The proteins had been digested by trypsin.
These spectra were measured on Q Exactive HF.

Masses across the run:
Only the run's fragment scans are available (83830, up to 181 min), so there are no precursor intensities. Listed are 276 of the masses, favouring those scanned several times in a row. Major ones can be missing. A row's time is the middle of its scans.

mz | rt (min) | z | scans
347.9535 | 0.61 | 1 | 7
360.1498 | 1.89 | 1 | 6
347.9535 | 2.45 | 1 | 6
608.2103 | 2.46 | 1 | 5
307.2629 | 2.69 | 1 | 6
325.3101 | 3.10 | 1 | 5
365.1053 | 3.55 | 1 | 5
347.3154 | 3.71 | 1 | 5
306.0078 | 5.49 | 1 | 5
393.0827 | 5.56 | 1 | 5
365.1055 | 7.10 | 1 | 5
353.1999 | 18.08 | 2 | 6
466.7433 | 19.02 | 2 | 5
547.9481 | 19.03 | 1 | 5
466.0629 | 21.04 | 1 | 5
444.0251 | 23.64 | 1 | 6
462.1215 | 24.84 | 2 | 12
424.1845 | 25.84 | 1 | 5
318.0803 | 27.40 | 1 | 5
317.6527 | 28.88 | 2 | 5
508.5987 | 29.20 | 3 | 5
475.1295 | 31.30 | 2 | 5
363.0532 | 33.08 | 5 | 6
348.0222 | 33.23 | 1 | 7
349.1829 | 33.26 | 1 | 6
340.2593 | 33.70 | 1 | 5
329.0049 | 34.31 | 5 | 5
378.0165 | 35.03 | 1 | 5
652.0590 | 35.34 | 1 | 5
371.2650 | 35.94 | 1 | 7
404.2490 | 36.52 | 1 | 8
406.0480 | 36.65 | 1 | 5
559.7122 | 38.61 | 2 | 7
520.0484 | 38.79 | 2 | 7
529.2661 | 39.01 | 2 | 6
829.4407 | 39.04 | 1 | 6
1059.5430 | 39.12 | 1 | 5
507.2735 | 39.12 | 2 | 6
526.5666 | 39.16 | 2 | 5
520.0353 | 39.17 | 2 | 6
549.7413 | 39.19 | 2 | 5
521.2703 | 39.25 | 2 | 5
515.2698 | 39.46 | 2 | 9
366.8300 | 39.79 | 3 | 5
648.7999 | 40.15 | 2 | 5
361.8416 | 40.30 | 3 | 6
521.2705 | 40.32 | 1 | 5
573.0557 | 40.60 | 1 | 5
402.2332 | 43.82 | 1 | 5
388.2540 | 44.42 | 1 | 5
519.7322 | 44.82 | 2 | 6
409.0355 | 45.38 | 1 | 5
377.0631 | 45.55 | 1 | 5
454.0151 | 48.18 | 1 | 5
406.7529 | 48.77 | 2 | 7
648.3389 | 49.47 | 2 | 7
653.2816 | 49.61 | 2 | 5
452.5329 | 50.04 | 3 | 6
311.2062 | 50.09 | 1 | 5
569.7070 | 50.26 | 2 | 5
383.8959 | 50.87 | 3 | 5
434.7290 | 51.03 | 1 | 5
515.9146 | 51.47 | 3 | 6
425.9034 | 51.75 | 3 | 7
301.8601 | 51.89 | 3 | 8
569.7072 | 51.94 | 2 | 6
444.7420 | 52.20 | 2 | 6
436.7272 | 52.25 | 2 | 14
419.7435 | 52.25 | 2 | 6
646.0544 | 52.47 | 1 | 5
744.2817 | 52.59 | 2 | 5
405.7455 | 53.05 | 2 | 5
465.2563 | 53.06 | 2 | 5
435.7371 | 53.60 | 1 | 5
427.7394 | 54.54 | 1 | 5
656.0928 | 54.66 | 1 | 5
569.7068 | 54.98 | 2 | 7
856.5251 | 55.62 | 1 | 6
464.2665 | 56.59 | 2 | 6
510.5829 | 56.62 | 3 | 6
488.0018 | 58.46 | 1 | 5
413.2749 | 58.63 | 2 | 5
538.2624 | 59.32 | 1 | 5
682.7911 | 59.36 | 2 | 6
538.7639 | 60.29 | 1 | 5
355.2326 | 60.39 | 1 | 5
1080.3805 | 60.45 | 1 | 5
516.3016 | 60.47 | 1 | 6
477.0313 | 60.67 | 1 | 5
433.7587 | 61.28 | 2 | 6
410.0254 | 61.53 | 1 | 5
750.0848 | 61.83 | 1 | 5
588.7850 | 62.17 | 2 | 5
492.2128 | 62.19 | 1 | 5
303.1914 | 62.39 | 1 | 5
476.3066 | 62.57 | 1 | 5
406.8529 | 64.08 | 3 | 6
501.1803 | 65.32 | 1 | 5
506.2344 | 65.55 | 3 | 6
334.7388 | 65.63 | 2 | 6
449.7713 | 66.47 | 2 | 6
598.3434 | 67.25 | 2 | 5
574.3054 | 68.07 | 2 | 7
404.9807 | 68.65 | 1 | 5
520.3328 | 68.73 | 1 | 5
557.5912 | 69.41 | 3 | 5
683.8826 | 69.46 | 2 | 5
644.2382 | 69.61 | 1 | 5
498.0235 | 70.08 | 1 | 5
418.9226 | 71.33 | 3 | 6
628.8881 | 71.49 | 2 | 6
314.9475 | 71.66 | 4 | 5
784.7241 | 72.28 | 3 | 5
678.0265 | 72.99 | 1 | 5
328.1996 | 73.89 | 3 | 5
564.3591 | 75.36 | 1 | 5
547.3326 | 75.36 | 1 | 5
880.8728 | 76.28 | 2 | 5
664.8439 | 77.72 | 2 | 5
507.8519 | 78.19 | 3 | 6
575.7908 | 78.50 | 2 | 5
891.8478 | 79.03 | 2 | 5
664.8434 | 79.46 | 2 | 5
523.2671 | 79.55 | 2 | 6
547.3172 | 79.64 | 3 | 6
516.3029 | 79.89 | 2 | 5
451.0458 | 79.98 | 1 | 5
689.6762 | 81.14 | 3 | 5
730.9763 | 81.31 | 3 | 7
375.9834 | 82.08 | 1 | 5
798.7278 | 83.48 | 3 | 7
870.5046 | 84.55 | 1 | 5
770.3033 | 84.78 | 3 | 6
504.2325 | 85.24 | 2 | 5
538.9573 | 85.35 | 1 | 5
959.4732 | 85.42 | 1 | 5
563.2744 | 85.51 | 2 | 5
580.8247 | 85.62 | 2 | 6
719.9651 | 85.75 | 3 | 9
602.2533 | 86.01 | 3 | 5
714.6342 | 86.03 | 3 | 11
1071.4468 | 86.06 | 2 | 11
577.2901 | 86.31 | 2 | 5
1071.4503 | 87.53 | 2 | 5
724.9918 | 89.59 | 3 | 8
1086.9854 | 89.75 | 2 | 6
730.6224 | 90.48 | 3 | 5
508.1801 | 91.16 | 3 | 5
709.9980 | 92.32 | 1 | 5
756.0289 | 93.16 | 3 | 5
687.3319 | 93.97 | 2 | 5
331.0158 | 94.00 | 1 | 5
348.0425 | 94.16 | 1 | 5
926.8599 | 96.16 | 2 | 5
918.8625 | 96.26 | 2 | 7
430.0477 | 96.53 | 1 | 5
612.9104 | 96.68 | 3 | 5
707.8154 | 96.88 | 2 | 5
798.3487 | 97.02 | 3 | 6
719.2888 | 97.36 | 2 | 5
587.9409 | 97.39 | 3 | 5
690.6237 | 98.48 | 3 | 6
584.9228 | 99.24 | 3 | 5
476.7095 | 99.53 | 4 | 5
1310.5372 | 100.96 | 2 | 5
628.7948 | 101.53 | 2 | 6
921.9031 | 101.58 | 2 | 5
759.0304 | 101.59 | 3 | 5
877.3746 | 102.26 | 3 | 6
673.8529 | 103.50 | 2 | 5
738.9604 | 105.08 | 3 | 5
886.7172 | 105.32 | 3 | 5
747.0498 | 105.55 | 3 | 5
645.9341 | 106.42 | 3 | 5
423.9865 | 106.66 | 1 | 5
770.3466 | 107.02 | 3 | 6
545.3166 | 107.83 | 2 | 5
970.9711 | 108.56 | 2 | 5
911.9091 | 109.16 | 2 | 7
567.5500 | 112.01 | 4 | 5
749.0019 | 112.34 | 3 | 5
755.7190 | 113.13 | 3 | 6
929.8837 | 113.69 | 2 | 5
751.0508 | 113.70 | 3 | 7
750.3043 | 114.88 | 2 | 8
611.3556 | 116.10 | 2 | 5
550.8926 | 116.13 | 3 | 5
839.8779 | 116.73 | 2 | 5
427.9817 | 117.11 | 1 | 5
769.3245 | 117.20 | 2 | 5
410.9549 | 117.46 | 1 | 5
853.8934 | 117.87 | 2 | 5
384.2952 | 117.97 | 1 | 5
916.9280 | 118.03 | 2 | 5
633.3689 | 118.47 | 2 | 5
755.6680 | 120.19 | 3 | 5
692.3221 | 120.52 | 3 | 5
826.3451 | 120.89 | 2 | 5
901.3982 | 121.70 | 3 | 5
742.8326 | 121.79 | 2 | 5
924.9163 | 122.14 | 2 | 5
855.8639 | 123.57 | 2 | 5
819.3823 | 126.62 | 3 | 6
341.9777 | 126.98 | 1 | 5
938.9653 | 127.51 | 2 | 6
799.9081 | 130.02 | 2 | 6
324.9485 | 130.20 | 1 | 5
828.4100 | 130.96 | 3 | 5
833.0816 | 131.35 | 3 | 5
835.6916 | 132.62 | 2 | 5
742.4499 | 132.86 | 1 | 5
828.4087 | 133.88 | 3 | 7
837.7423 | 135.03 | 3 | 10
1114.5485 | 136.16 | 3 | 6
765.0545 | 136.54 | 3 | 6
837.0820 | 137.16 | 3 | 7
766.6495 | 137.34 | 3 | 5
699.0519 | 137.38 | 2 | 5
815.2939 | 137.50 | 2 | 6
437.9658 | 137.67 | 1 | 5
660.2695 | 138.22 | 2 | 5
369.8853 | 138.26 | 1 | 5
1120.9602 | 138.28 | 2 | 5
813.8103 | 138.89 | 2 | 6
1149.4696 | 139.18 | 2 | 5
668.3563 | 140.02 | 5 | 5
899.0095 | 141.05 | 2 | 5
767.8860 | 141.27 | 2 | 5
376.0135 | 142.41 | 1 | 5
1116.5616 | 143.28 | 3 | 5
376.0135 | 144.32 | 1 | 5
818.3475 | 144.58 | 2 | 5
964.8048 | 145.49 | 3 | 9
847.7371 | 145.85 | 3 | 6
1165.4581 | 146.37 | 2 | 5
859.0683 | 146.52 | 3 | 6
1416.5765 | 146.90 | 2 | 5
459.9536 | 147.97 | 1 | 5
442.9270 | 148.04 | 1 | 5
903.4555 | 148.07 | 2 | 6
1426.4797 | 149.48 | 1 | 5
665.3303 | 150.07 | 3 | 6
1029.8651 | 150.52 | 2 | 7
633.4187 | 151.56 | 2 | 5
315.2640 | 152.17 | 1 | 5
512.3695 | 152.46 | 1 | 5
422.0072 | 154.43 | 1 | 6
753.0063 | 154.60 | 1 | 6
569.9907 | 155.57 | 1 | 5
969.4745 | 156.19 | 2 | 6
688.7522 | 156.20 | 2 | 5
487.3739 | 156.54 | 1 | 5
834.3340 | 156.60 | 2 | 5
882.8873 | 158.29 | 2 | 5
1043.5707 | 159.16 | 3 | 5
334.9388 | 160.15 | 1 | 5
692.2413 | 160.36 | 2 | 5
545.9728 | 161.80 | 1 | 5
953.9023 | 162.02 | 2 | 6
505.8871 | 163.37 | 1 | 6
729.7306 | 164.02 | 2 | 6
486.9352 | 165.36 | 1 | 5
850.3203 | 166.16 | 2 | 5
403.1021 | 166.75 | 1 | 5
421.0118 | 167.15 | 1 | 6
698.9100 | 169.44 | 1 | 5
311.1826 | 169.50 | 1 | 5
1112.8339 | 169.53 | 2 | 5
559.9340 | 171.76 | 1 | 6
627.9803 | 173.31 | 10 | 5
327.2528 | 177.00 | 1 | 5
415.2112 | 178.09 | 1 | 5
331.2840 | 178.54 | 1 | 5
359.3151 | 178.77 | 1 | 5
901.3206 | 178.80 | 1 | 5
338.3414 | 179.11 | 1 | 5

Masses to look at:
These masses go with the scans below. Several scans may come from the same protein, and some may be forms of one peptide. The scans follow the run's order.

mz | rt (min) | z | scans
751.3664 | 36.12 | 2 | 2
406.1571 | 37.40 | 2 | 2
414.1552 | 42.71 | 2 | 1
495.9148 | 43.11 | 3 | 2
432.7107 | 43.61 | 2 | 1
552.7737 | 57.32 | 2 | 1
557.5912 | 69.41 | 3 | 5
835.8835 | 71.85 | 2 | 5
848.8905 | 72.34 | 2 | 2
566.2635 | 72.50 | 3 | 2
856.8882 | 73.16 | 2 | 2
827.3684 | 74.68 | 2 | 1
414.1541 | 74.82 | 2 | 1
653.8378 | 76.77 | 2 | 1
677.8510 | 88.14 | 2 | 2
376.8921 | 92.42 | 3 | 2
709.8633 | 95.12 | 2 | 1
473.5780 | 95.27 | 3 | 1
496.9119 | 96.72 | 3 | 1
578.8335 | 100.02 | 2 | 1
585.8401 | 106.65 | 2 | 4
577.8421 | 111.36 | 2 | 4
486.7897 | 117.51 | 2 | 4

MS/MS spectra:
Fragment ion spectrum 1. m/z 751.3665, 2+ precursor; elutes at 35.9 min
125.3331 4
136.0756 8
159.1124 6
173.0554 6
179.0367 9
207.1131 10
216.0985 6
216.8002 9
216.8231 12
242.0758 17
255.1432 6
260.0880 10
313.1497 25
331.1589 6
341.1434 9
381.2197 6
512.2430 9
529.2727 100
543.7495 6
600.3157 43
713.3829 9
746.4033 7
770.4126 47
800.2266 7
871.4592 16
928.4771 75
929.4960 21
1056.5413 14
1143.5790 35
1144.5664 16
Marked peaks: 529.2727: y5 | 600.3157: y6 | 713.3829: y7 | 770.4126: y8 | 871.4592: y9 | 928.4771: y10 | 1056.5413: y11 | 1143.5790: y12 | 173.0554: b2 | 260.0880: b3 | 255.1432: y2-NH3 | 512.2430: y5-NH3 | 242.0758: b3-H2O | 341.1434: b4-H2O | 216.0985: int. SQ
Sequence: GDSVSQGTGLAP(+15.99)GSPR (70%); else another sequence or form (30%)

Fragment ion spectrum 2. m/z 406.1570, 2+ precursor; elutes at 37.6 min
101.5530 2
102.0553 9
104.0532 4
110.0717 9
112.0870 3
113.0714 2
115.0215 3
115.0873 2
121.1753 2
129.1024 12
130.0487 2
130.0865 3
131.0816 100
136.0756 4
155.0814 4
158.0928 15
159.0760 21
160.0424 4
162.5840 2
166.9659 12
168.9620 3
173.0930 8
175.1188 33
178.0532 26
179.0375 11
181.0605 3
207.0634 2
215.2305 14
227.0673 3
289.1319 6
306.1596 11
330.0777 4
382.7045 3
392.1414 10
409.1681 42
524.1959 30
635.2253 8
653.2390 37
Marked peaks: 175.1188: y1 | 306.1596: y2 | 409.1681: y3 | 524.1959: y4 | 653.2390: y5 | 159.0760: b2 | 158.0928: y1-NH3 | 289.1319: y2-NH3 | 392.1414: y3-NH3 | 635.2253: y5-H2O | 131.0816: a2 | 102.0553: immonium E | 104.0532: immonium M | 112.0870: immonium R-NH3
Sequence: SAEDCMR (90%)

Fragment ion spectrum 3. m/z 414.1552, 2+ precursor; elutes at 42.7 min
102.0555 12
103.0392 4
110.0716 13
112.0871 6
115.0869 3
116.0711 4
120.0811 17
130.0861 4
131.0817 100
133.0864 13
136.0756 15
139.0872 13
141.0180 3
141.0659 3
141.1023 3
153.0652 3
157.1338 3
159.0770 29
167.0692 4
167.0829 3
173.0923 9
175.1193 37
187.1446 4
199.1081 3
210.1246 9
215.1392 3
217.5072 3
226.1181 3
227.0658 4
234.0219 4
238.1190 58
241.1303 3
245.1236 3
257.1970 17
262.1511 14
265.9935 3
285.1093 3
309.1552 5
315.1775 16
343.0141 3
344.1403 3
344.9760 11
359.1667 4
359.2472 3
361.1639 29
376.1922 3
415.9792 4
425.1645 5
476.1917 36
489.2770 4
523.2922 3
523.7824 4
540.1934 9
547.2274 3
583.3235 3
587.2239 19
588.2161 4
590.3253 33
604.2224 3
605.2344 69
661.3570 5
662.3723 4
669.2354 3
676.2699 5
Compared with scan 2, the neutral mass is about 16.00 Da heavier. The peaks in common include that scan's b2 and y1. Moved by the same mass: that scan's y3 to 425.1645, y4 to 540.1934, y5 to 669.2354.
Marked peaks: 175.1193: y1 | 425.1645: y3 | 540.1934: y4 | 669.2354: y5 | 159.0770: b2 | 361.1639: y3-CH4SO | 476.1917: y4-CH4SO | 605.2344: y5-CH4SO | 676.2699: y6-CH4SO | 141.0659: b2-H2O | 131.0817: a2 | 102.0555: immonium E | 112.0871: immonium R-NH3
Sequence: SAEDCM[+15.9949]R (90%)

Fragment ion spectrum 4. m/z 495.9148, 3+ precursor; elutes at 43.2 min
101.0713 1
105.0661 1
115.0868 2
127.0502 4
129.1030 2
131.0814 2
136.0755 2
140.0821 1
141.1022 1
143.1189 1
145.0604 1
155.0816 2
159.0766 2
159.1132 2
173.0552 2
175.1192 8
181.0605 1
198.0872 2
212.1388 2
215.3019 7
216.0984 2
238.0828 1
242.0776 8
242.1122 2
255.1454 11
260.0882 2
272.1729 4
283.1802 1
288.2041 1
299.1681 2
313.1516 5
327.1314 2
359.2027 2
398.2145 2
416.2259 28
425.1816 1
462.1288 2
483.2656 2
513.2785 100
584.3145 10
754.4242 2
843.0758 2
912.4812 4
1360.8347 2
Marked peaks: 175.1192: y1 | 272.1729: y2 | 359.2027: y3 | 416.2259: y4 | 513.2785: y5 | 584.3145: y6 | 754.4242: y8 | 912.4812: y10 | 173.0552: b2 | 260.0882: b3 | 255.1454: y2-NH3 | 398.2145: y4-H2O | 242.0776: b3-H2O | 145.0604: a2 | 131.0814: int. GT-CO | 155.0816: int. PG | 159.0766: int. GT | 198.0872: int. SQ-H2O | 216.0984: int. SQ | 242.1122: int. PGS | 313.1516: int. APGS | 101.0713: immonium Q
Sequence: GDSVSQGTGLAPGSPR (99%)

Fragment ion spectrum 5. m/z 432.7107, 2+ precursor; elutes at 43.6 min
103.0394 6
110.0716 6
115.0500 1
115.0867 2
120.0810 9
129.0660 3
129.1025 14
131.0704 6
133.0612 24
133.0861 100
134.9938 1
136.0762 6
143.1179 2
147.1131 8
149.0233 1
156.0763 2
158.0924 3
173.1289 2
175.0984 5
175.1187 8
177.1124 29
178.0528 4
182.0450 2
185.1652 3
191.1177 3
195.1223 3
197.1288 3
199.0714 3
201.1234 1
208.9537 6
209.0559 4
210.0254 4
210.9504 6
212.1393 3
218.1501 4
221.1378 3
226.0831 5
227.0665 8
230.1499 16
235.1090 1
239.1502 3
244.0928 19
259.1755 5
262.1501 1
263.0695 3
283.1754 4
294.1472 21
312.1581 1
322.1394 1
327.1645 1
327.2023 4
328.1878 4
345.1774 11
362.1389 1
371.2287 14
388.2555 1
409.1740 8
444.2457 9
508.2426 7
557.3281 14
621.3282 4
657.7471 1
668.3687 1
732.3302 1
Marked peaks: 147.1131: y1 | 294.1472: y2 | 409.1740: y3 | 508.2426: y4 | 621.3282: y5 | 244.0928: b2 | 129.1025: y1-H2O | 230.1499: y2-CH4SO | 345.1774: y3-CH4SO | 444.2457: y4-CH4SO | 557.3281: y5-CH4SO | 226.0831: b2-H2O | 227.0665: b2-NH3
Sequence: DQLVDM(+15.99)K (99%)

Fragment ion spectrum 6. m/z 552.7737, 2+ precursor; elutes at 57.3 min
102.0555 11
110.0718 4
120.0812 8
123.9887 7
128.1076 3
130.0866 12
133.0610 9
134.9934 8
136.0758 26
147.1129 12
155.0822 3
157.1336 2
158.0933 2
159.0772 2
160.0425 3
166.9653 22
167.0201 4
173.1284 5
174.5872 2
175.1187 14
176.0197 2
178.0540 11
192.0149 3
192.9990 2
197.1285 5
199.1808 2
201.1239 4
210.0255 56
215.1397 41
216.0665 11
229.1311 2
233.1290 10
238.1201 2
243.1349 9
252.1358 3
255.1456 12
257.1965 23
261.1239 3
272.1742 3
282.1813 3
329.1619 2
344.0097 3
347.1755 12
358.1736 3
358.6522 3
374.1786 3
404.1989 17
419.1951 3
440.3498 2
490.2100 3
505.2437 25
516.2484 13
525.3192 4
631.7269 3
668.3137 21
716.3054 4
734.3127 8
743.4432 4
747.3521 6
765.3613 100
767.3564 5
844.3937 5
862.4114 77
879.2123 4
Marked peaks: 147.1129: y1 | 347.1755: y3 | 404.1989: y4 | 505.2437: y5 | 668.3137: y6 | 765.3613: y7 | 862.4114: y8 | 243.1349: b2 | 130.0866: y1-NH3 | 329.1619: y3-H2O | 747.3521: y7-H2O | 374.1786: y7-H2O++ | 844.3937: y8-H2O | 215.1397: a2 | 155.0822: int. GP | 159.0772: int. TG | 233.1290: int. PY-CO | 261.1239: int. PY | 419.1951: int. PYTG | 516.2484: int. PPYTG | 102.0555: immonium E | 136.0758: immonium Y
Sequence: LEPPYTGPCK (90%)

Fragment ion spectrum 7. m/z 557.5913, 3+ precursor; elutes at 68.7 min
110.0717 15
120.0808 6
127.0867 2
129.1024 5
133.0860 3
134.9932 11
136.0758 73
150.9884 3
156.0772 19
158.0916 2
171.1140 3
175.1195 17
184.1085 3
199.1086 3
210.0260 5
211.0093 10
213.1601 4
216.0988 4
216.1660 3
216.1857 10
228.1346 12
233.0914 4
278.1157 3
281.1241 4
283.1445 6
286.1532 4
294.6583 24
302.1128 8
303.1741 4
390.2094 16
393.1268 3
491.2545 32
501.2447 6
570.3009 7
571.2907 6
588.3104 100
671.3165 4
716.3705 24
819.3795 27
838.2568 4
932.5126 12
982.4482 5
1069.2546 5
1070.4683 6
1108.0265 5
Marked peaks: 175.1195: y1 | 303.1741: y2 | 390.2094: y3 | 491.2545: y4 | 588.3104: y5 | 294.6583: y5++ | 716.3705: y7 | 819.3795: y8 | 982.4482: y9 | 228.1346: b3 | 158.0916: y1-NH3 | 286.1532: y2-NH3 | 570.3009: y5-H2O | 571.2907: y5-NH3 | 671.3165: b8-H2O | 171.1140: int. GL | 199.1086: int. PT | 216.0988: int. SQ | 278.1157: int. YGG | 136.0758: immonium Y
Sequence: GGLYGGPSYCGAPTSQR (90%)

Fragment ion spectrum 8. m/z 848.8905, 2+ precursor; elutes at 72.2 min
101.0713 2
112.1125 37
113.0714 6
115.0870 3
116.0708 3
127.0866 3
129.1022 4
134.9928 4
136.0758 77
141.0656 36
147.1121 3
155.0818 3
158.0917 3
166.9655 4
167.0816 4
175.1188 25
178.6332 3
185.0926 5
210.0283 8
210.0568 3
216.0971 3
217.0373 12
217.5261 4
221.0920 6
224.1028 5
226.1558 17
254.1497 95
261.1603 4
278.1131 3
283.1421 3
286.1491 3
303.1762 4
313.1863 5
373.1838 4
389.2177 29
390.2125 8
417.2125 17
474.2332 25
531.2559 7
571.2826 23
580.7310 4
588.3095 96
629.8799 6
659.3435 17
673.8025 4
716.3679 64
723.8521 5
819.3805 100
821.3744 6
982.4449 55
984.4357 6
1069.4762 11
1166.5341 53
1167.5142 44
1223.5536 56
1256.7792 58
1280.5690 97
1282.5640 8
Marked peaks: 175.1188: y1 | 303.1762: y2 | 390.2125: y3 | 588.3095: y5 | 659.3435: y6 | 716.3679: y7 | 819.3805: y8 | 982.4449: y9 | 1069.4762: y10 | 1166.5341: y11 | 1223.5536: y12 | 1280.5690: y13 | 141.0656: b2 | 254.1497: b3 | 417.2125: b4 | 474.2332: b5 | 531.2559: b6 | 158.0917: y1-NH3 | 286.1491: y2-NH3 | 373.1838: y3-NH3 | 571.2826: y5-NH3 | 113.0714: a2 | 226.1558: a3 | 389.2177: a4 | 127.0866: int. GP-CO | 155.0818: int. GP | 167.0816: int. PS-H2O | 185.0926: int. PS | 216.0971: int. SQ | 221.0920: int. YG | 278.1131: int. YGG | 101.0713: immonium Q | 136.0758: immonium Y
Sequence: [+26.0157]-GGLYGGPSYCGAPTSQR (40%); else another sequence or form (60%)

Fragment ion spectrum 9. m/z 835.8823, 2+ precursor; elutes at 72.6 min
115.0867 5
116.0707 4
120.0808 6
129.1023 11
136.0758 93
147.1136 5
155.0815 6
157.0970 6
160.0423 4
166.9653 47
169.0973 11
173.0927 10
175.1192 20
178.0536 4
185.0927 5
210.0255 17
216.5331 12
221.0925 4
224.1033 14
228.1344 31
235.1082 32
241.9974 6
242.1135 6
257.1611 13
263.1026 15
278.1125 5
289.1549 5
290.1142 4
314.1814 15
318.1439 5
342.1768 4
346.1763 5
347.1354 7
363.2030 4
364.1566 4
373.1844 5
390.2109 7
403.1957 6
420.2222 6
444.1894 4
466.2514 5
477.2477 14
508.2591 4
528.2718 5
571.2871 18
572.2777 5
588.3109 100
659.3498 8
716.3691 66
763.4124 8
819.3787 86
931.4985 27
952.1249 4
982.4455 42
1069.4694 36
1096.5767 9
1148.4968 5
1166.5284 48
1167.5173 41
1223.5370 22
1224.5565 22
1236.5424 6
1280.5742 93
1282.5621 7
The same neutral mass as scan 7, at another charge, but 4 min later. Recurring here: that scan's b3, y1, y3, y5, y7, y8 and y9.
Marked peaks: 175.1192: y1 | 390.2109: y3 | 588.3109: y5 | 659.3498: y6 | 716.3691: y7 | 819.3787: y8 | 982.4455: y9 | 1069.4694: y10 | 1166.5284: y11 | 1223.5370: y12 | 1280.5742: y13 | 228.1344: b3 | 571.2871: y5-NH3 | 373.1844: b4-H2O | 155.0815: int. GP | 157.0970: int. PS-CO | 169.0973: int. AP | 185.0927: int. PS | 221.0925: int. YG | 224.1033: int. GPS-H2O | 242.1135: int. GPS | 278.1125: int. YGG | 136.0758: immonium Y
Sequence: GGLYGGPSYCGAPTSQR (90%)

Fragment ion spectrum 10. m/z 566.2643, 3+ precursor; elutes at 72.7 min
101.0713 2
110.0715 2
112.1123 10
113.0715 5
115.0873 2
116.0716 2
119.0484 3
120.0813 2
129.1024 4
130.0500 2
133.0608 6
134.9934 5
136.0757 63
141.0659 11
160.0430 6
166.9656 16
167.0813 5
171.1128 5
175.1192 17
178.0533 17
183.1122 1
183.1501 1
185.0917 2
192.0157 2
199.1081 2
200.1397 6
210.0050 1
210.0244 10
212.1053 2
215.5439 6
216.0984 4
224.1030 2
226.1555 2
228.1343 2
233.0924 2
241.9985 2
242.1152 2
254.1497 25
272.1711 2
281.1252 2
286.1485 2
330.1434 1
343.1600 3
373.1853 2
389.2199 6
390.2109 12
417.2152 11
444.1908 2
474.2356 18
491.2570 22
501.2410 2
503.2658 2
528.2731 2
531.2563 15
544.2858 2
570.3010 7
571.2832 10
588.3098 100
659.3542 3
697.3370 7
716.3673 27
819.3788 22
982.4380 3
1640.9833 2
Marked peaks: 175.1192: y1 | 390.2109: y3 | 491.2570: y4 | 588.3098: y5 | 659.3542: y6 | 716.3673: y7 | 819.3788: y8 | 982.4380: y9 | 141.0659: b2 | 254.1497: b3 | 417.2152: b4 | 474.2356: b5 | 531.2563: b6 | 286.1485: y2-NH3 | 373.1853: y3-NH3 | 570.3010: y5-H2O | 571.2832: y5-NH3 | 697.3370: b8-H2O | 113.0715: a2 | 226.1555: a3 | 389.2199: a4 | 167.0813: int. PS-H2O | 171.1128: int. GL | 185.0917: int. PS | 199.1081: int. PT | 212.1053: int. GGP | 216.0984: int. SQ | 224.1030: int. GPS-H2O | 242.1152: int. GPS | 101.0713: immonium Q | 136.0757: immonium Y
Sequence: [+26.0157]-GGLYGGPSYCGAPTSQR (40%); else another sequence or form (60%)

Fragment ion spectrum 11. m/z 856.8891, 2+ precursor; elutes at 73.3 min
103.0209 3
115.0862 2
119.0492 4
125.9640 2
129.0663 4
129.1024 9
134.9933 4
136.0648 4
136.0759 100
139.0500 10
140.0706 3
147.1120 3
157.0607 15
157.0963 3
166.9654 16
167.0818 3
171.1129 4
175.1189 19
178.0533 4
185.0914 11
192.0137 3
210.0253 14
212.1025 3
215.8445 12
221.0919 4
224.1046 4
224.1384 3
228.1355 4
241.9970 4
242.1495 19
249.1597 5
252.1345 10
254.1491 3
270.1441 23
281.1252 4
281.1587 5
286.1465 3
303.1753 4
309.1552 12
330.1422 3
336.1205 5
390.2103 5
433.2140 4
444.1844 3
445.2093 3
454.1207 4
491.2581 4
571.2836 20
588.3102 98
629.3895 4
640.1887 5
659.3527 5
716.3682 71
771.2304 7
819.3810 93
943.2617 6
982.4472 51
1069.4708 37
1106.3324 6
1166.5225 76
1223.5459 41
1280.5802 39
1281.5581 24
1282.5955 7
Marked peaks: 175.1189: y1 | 303.1753: y2 | 390.2103: y3 | 491.2581: y4 | 588.3102: y5 | 659.3527: y6 | 716.3682: y7 | 819.3810: y8 | 982.4472: y9 | 1069.4708: y10 | 1166.5225: y11 | 1223.5459: y12 | 1280.5802: y13 | 157.0607: b2 | 270.1441: b3 | 433.2140: b4 | 286.1465: y2-NH3 | 571.2836: y5-NH3 | 139.0500: b2-H2O | 252.1345: b3-H2O | 129.0663: a2 | 242.1495: a3 | 157.0963: int. PS-CO | 167.0818: int. PS-H2O | 171.1129: int. GL | 185.0914: int. PS | 212.1025: int. GGP | 221.0919: int. YG | 136.0759: immonium Y
Sequence: [+42.0106]-GGLYGGPSYCGAPTSQR (35%); else another sequence or form (65%)

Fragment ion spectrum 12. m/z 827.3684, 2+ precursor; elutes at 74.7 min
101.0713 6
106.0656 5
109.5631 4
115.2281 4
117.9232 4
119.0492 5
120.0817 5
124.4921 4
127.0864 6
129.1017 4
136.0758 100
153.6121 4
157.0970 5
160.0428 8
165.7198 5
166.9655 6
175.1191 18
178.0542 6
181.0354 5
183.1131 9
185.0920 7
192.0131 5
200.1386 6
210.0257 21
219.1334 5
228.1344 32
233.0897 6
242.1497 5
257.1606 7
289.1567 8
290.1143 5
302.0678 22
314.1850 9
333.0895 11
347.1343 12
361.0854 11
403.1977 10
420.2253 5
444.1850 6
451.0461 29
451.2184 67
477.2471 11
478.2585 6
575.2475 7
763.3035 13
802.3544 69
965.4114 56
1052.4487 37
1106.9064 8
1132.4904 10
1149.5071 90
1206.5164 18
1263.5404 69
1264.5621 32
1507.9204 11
Marked peaks: 175.1191: y1 | 802.3544: y8 | 965.4114: y9 | 1052.4487: y10 | 1149.5071: y11 | 575.2475: y11++ | 1206.5164: y12 | 1263.5404: y13 | 228.1344: b3 | 1132.4904: y11-NH3 | 200.1386: a3 | 157.0970: int. PS-CO | 185.0920: int. PS | 136.0758: immonium Y
Sequence: GGLYGGPSYCGAPTSQ[-17.0265]R (35%); else another sequence or form (65%)

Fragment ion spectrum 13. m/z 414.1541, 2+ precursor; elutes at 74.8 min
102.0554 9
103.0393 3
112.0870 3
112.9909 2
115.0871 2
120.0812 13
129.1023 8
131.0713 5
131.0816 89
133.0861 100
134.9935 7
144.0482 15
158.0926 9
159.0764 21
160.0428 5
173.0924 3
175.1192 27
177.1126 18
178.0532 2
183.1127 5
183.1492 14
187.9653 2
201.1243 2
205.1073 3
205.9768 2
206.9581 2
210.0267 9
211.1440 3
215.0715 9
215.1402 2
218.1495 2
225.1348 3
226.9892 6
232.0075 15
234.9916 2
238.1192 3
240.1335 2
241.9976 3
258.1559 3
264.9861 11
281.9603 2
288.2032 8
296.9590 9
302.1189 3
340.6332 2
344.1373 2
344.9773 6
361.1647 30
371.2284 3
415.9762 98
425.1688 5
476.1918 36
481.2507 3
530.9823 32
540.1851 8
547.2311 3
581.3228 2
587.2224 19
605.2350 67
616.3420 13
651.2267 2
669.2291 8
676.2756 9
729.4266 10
Same precursor as scan 3, but 32 min later. Recurring here: scan 3's b2, y1, y3, y4 and y5.
Marked peaks: 175.1192: y1 | 425.1688: y3 | 540.1851: y4 | 669.2291: y5 | 159.0764: b2 | 158.0926: y1-NH3 | 258.1559: y2-CH4SO | 361.1647: y3-CH4SO | 476.1918: y4-CH4SO | 605.2350: y5-CH4SO | 651.2267: y5-H2O | 676.2756: y6-CH4SO | 131.0816: a2 | 102.0554: immonium E | 112.0870: immonium R-NH3
Sequence: SAEDCM[+15.9949]R (90%)

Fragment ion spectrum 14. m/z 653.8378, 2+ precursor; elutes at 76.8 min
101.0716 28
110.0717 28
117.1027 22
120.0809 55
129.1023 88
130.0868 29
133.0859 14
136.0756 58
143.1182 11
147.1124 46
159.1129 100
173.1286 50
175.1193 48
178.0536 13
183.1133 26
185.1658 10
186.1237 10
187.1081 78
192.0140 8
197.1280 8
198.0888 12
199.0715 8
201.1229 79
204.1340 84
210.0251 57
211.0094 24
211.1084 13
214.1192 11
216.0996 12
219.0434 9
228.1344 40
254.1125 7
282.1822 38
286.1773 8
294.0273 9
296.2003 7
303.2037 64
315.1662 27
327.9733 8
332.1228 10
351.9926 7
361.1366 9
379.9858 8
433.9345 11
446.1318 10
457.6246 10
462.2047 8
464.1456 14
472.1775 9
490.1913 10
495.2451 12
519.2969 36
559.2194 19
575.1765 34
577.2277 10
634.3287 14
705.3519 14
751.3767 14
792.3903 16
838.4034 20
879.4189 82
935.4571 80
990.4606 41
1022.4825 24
Marked peaks: 147.1124: y1 | 204.1340: y2 | 303.2037: y3 | 519.2969: y5 | 634.3287: y6 | 705.3519: y7 | 792.3903: y8 | 879.4189: y9 | 201.1229: b2 | 129.1023: y1-H2O | 130.0868: y1-NH3 | 186.1237: y2-H2O | 187.1081: y2-NH3 | 286.1773: y3-NH3 | 990.4606: y10-NH3 | 495.2451: y10-H2O++ | 183.1133: b2-H2O | 282.1822: b3-H2O | 173.1286: a2 | 198.0888: int. QS-H2O | 216.0996: int. QS | 219.0434: int. DC | 228.1344: int. VQ | 315.1662: int. SVQ | 361.1366: int. SSAD | 101.0716: immonium Q
Sequence: LSVQSSADCIVGK (90%)

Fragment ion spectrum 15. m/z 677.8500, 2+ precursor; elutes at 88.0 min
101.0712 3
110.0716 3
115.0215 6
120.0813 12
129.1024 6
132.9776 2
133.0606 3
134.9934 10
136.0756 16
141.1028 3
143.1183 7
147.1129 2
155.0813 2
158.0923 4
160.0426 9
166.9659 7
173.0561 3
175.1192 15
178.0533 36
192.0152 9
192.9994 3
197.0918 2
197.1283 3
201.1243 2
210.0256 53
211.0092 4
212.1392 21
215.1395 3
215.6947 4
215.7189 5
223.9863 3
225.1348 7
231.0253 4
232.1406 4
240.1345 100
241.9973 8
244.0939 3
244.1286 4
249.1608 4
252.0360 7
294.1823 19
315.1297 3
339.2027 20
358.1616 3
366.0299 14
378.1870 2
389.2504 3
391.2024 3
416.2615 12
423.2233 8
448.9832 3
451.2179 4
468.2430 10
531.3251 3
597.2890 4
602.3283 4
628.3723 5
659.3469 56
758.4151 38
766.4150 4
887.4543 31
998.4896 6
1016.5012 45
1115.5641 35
Marked peaks: none
Sequence: unidentified

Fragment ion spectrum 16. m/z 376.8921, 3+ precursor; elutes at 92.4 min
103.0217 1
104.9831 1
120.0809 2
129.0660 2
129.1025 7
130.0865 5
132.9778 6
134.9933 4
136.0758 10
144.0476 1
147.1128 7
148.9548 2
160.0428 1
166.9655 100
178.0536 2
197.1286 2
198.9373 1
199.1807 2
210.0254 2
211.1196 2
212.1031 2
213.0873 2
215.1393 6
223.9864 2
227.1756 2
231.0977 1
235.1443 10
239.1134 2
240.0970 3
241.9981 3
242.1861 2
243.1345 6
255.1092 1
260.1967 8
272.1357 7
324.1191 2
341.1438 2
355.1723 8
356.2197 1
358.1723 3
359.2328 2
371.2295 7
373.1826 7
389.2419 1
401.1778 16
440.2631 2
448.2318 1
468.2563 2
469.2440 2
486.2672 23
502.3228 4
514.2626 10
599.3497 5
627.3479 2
Marked peaks: 147.1128: y1 | 260.1967: y2 | 389.2419: y3 | 502.3228: y4 | 514.2626: b5 | 627.3479: b6 | 129.1025: y1-H2O | 130.0865: y1-NH3 | 242.1861: y2-H2O | 371.2295: y3-H2O | 240.0970: b3-H2O | 486.2672: a5 | 599.3497: a6
Sequence: GEAQKLLELK (90%)

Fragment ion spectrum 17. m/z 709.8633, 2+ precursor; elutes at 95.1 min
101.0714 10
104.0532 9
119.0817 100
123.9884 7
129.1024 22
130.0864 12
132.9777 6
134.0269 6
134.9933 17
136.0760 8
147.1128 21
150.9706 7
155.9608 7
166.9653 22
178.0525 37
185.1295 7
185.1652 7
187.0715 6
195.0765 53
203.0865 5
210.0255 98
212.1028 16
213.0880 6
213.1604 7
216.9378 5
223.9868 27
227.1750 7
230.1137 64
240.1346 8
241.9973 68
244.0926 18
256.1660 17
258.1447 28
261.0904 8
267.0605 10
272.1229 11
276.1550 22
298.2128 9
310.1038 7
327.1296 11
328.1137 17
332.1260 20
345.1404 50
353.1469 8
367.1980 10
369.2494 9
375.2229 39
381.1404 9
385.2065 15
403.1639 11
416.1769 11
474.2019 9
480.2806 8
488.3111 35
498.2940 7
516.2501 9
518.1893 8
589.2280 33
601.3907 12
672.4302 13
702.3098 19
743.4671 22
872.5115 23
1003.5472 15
Marked peaks: 147.1128: y1 | 276.1550: y2 | 375.2229: y3 | 488.3111: y4 | 601.3907: y5 | 672.4302: y6 | 743.4671: y7 | 872.5115: y8 | 1003.5472: y9 | 230.1137: b2 | 345.1404: b3 | 416.1769: b4 | 129.1024: y1-H2O | 130.0864: y1-NH3 | 258.1447: y2-H2O | 212.1028: b2-H2O | 213.0880: b2-NH3 | 327.1296: b3-H2O | 328.1137: b3-NH3 | 256.1660: int. AAL | 272.1229: int. EAA | 298.2128: int. ALL | 332.1260: int. AME | 369.2494: int. AALL | 385.2065: int. EAAL | 403.1639: int. AMEA | 101.0714: immonium Q | 104.0532: immonium M
Sequence: TQDAMEAALLVEK (99%)

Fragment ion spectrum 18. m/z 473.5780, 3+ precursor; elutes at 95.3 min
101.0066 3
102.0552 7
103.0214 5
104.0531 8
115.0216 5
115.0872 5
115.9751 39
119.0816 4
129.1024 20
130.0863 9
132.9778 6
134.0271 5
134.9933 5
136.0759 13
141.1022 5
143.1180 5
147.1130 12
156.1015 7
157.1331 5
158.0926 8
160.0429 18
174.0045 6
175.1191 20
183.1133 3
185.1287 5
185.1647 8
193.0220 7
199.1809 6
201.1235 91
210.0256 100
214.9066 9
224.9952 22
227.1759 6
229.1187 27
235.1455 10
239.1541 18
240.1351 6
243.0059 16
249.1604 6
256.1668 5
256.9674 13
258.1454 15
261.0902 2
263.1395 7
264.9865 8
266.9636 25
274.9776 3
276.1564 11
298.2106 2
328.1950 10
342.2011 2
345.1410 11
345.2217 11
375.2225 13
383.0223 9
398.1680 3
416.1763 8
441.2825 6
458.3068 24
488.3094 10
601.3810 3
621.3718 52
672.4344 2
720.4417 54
Same neutral mass as scan 17, at another charge and at about the same time. The peaks in common include scan 17's b3, b4, y1, y2, y3, y4, y5 and y6.
Marked peaks: 147.1130: y1 | 276.1564: y2 | 375.2225: y3 | 488.3094: y4 | 601.3810: y5 | 672.4344: y6 | 345.1410: b3 | 416.1763: b4 | 129.1024: y1-H2O | 130.0863: y1-NH3 | 258.1454: y2-H2O | 398.1680: b4-H2O | 102.0552: immonium E | 104.0531: immonium M
Sequence: TQDAMEAALLVEK (90%)

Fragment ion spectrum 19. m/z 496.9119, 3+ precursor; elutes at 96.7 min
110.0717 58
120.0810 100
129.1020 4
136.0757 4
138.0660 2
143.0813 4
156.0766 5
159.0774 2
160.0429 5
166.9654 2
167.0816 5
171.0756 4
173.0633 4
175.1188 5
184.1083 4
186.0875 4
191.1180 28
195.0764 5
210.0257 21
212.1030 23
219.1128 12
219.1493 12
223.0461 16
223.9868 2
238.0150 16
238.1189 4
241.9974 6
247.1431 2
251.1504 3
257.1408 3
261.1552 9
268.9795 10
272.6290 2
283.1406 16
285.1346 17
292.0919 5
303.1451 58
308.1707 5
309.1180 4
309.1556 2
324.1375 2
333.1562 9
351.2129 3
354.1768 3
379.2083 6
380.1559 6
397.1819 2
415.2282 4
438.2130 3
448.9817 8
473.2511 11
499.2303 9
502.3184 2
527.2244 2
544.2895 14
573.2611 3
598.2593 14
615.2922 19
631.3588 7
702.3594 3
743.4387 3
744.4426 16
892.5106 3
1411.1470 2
Marked peaks: 303.1451: y2 | 473.2511: y4 | 544.2895: y5 | 308.1707: y6++ | 702.3594: y7 | 219.1128: b2 | 333.1562: b3 | 615.2922: b6 | 285.1346: y2-H2O | 527.2244: b5-NH3 | 598.2593: b6-NH3 | 191.1180: a2 | 143.0813: int. AA | 159.0774: int. SA | 184.1083: int. NP-CO | 186.0875: int. AN | 212.1030: int. NP | 251.1504: int. IH | 283.1406: int. ANP | 354.1768: int. PNAA | 379.2083: int. AGIH | 397.1819: int. ANPN | 110.0717: immonium H | 120.0810: immonium F
Sequence: FANPNAATSAAGIHF (99%)

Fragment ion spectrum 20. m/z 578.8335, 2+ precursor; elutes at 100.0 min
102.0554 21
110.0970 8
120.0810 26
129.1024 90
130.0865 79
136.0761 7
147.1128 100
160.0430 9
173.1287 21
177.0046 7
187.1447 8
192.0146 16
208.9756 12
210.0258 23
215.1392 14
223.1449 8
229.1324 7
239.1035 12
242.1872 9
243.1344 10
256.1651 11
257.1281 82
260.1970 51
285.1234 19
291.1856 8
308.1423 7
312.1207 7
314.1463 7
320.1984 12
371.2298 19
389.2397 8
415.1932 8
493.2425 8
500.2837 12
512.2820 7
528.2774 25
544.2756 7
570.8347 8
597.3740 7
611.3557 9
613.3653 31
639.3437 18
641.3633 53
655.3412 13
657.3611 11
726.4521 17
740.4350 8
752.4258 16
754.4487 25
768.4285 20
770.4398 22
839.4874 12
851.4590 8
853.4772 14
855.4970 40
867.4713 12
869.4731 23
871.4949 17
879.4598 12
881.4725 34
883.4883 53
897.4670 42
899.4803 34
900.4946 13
Marked peaks: 147.1128: y1 | 260.1970: y2 | 389.2397: y3 | 655.3412: b6 | 768.4285: b7 | 897.4670: b8 | 129.1024: y1-H2O | 130.0865: y1-NH3 | 242.1872: y2-H2O | 371.2298: y3-H2O | 879.4598: b8-H2O | 740.4350: a7 | 869.4731: a8 | 102.0554: immonium E
Sequence: (+27.99)-GEAQKLLELK (35%); else another sequence or form (65%)

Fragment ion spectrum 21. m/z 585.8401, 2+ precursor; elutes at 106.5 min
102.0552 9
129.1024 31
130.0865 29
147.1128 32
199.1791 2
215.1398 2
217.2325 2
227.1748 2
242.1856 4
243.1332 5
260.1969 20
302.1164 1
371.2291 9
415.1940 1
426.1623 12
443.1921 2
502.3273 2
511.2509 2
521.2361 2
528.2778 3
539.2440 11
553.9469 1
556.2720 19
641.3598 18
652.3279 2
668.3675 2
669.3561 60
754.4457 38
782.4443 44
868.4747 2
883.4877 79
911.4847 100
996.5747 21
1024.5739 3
Against scan 16, the neutral mass is about 42.01 Da heavier. Recurring here: that scan's y1, y2 and y4. Shifted by that mass: that scan's b5 to 556.2720, b6 to 669.3561.
Marked peaks: 147.1128: y1 | 260.1969: y2 | 502.3273: y4 | 556.2720: b5 | 669.3561: b6 | 782.4443: b7 | 911.4847: b8 | 1024.5739: b9 | 129.1024: y1-H2O | 130.0865: y1-NH3 | 242.1856: y2-H2O | 371.2291: y3-H2O | 539.2440: b5-NH3 | 652.3279: b6-NH3 | 528.2778: a5 | 641.3598: a6 | 754.4457: a7 | 883.4877: a8 | 996.5747: a9 | 199.1791: int. LL-CO | 215.1398: int. LE-CO | 227.1748: int. LL | 243.1332: int. LE | 102.0552: immonium E
Sequence: (+42.01)-GEAQKLLELK (90%)

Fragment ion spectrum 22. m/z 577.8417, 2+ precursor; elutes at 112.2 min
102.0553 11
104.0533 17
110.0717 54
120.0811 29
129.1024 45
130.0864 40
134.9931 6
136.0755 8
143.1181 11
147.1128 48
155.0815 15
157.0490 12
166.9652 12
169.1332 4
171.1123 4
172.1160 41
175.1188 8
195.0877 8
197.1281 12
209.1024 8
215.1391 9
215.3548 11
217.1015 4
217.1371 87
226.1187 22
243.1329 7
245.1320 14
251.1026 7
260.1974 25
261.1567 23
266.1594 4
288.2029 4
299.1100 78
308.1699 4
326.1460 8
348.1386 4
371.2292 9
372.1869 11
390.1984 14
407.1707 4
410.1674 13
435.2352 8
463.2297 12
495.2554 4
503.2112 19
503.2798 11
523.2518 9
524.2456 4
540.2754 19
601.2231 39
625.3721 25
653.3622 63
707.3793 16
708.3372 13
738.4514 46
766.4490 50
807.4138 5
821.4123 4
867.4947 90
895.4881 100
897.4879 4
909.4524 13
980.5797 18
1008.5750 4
Relative to scan 16, the neutral mass is about 26.01 Da heavier. Shared peaks include that scan's y1 and y2. Moved by the same mass: that scan's b5 to 540.2754, b6 to 653.3622.
Marked peaks: 147.1128: y1 | 260.1974: y2 | 540.2754: b5 | 653.3622: b6 | 766.4490: b7 | 895.4881: b8 | 1008.5750: b9 | 129.1024: y1-H2O | 130.0864: y1-NH3 | 371.2292: y3-H2O | 523.2518: b5-NH3 | 738.4514: a7 | 867.4947: a8 | 980.5797: a9 | 102.0553: immonium E
Sequence: (+26.02)-GEAQKLLELK (75%); else another sequence or form (25%)

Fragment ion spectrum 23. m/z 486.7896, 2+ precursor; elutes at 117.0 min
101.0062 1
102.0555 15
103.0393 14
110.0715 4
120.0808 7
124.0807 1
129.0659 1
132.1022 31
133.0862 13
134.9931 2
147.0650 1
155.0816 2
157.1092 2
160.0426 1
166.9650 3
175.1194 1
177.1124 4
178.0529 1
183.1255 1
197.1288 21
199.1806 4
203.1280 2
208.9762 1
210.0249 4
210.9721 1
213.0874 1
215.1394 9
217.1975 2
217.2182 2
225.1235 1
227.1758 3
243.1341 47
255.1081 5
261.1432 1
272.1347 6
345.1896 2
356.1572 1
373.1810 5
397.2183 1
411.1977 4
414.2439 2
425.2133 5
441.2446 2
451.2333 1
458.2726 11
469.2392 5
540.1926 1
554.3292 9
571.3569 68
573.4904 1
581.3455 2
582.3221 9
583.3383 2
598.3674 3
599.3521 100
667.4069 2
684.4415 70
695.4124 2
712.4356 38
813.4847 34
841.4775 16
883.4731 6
Marked peaks: 132.1022: y1 | 261.1432: y2 | 272.1347: b2 | 373.1810: b3 | 599.3521: b5 | 712.4356: b6 | 841.4775: b7 | 243.1341: y2-H2O | 255.1081: b2-NH3 | 356.1572: b3-NH3 | 469.2392: b4-NH3 | 581.3455: b5-H2O | 582.3221: b5-NH3 | 695.4124: b6-NH3 | 345.1896: a3 | 571.3569: a5 | 684.4415: a6 | 813.4847: a7 | 197.1288: int. TL-H2O | 199.1806: int. LL-CO | 215.1394: int. TL | 227.1758: int. LL | 102.0555: immonium E
Sequence: RDTLLLEL (98%)

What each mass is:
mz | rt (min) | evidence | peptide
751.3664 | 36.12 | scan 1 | GDSVSQGTGLAP(+15.99)GSPR (uncertain)
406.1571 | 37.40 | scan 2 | SAEDCMR
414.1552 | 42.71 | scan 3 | SAEDCM[+15.9949]R
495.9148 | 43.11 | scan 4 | GDSVSQGTGLAPGSPR
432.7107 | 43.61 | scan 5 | DQLVDM(+15.99)K
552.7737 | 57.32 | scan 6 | LEPPYTGPCK
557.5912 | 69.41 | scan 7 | GGLYGGPSYCGAPTSQR
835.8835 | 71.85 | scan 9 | GGLYGGPSYCGAPTSQR
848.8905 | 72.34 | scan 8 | [+26.0157]-GGLYGGPSYCGAPTSQR (only a guess)
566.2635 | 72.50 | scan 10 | [+26.0157]-GGLYGGPSYCGAPTSQR (only a guess)
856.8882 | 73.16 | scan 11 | [+42.0106]-GGLYGGPSYCGAPTSQR (only a guess)
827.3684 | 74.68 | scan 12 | GGLYGGPSYCGAPTSQ[-17.0265]R (only a guess)
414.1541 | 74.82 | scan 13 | SAEDCM[+15.9949]R
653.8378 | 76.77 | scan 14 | LSVQSSADCIVGK
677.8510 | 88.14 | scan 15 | unassigned
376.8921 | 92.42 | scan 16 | GEAQKLLELK
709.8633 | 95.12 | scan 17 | TQDAMEAALLVEK
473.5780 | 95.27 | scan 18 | TQDAMEAALLVEK
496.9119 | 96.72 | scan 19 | FANPNAATSAAGIHF
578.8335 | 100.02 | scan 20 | (+27.99)-GEAQKLLELK (only a guess)
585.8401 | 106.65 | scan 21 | (+42.01)-GEAQKLLELK
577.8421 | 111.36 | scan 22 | (+26.02)-GEAQKLLELK (uncertain)
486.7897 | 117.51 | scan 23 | RDTLLLEL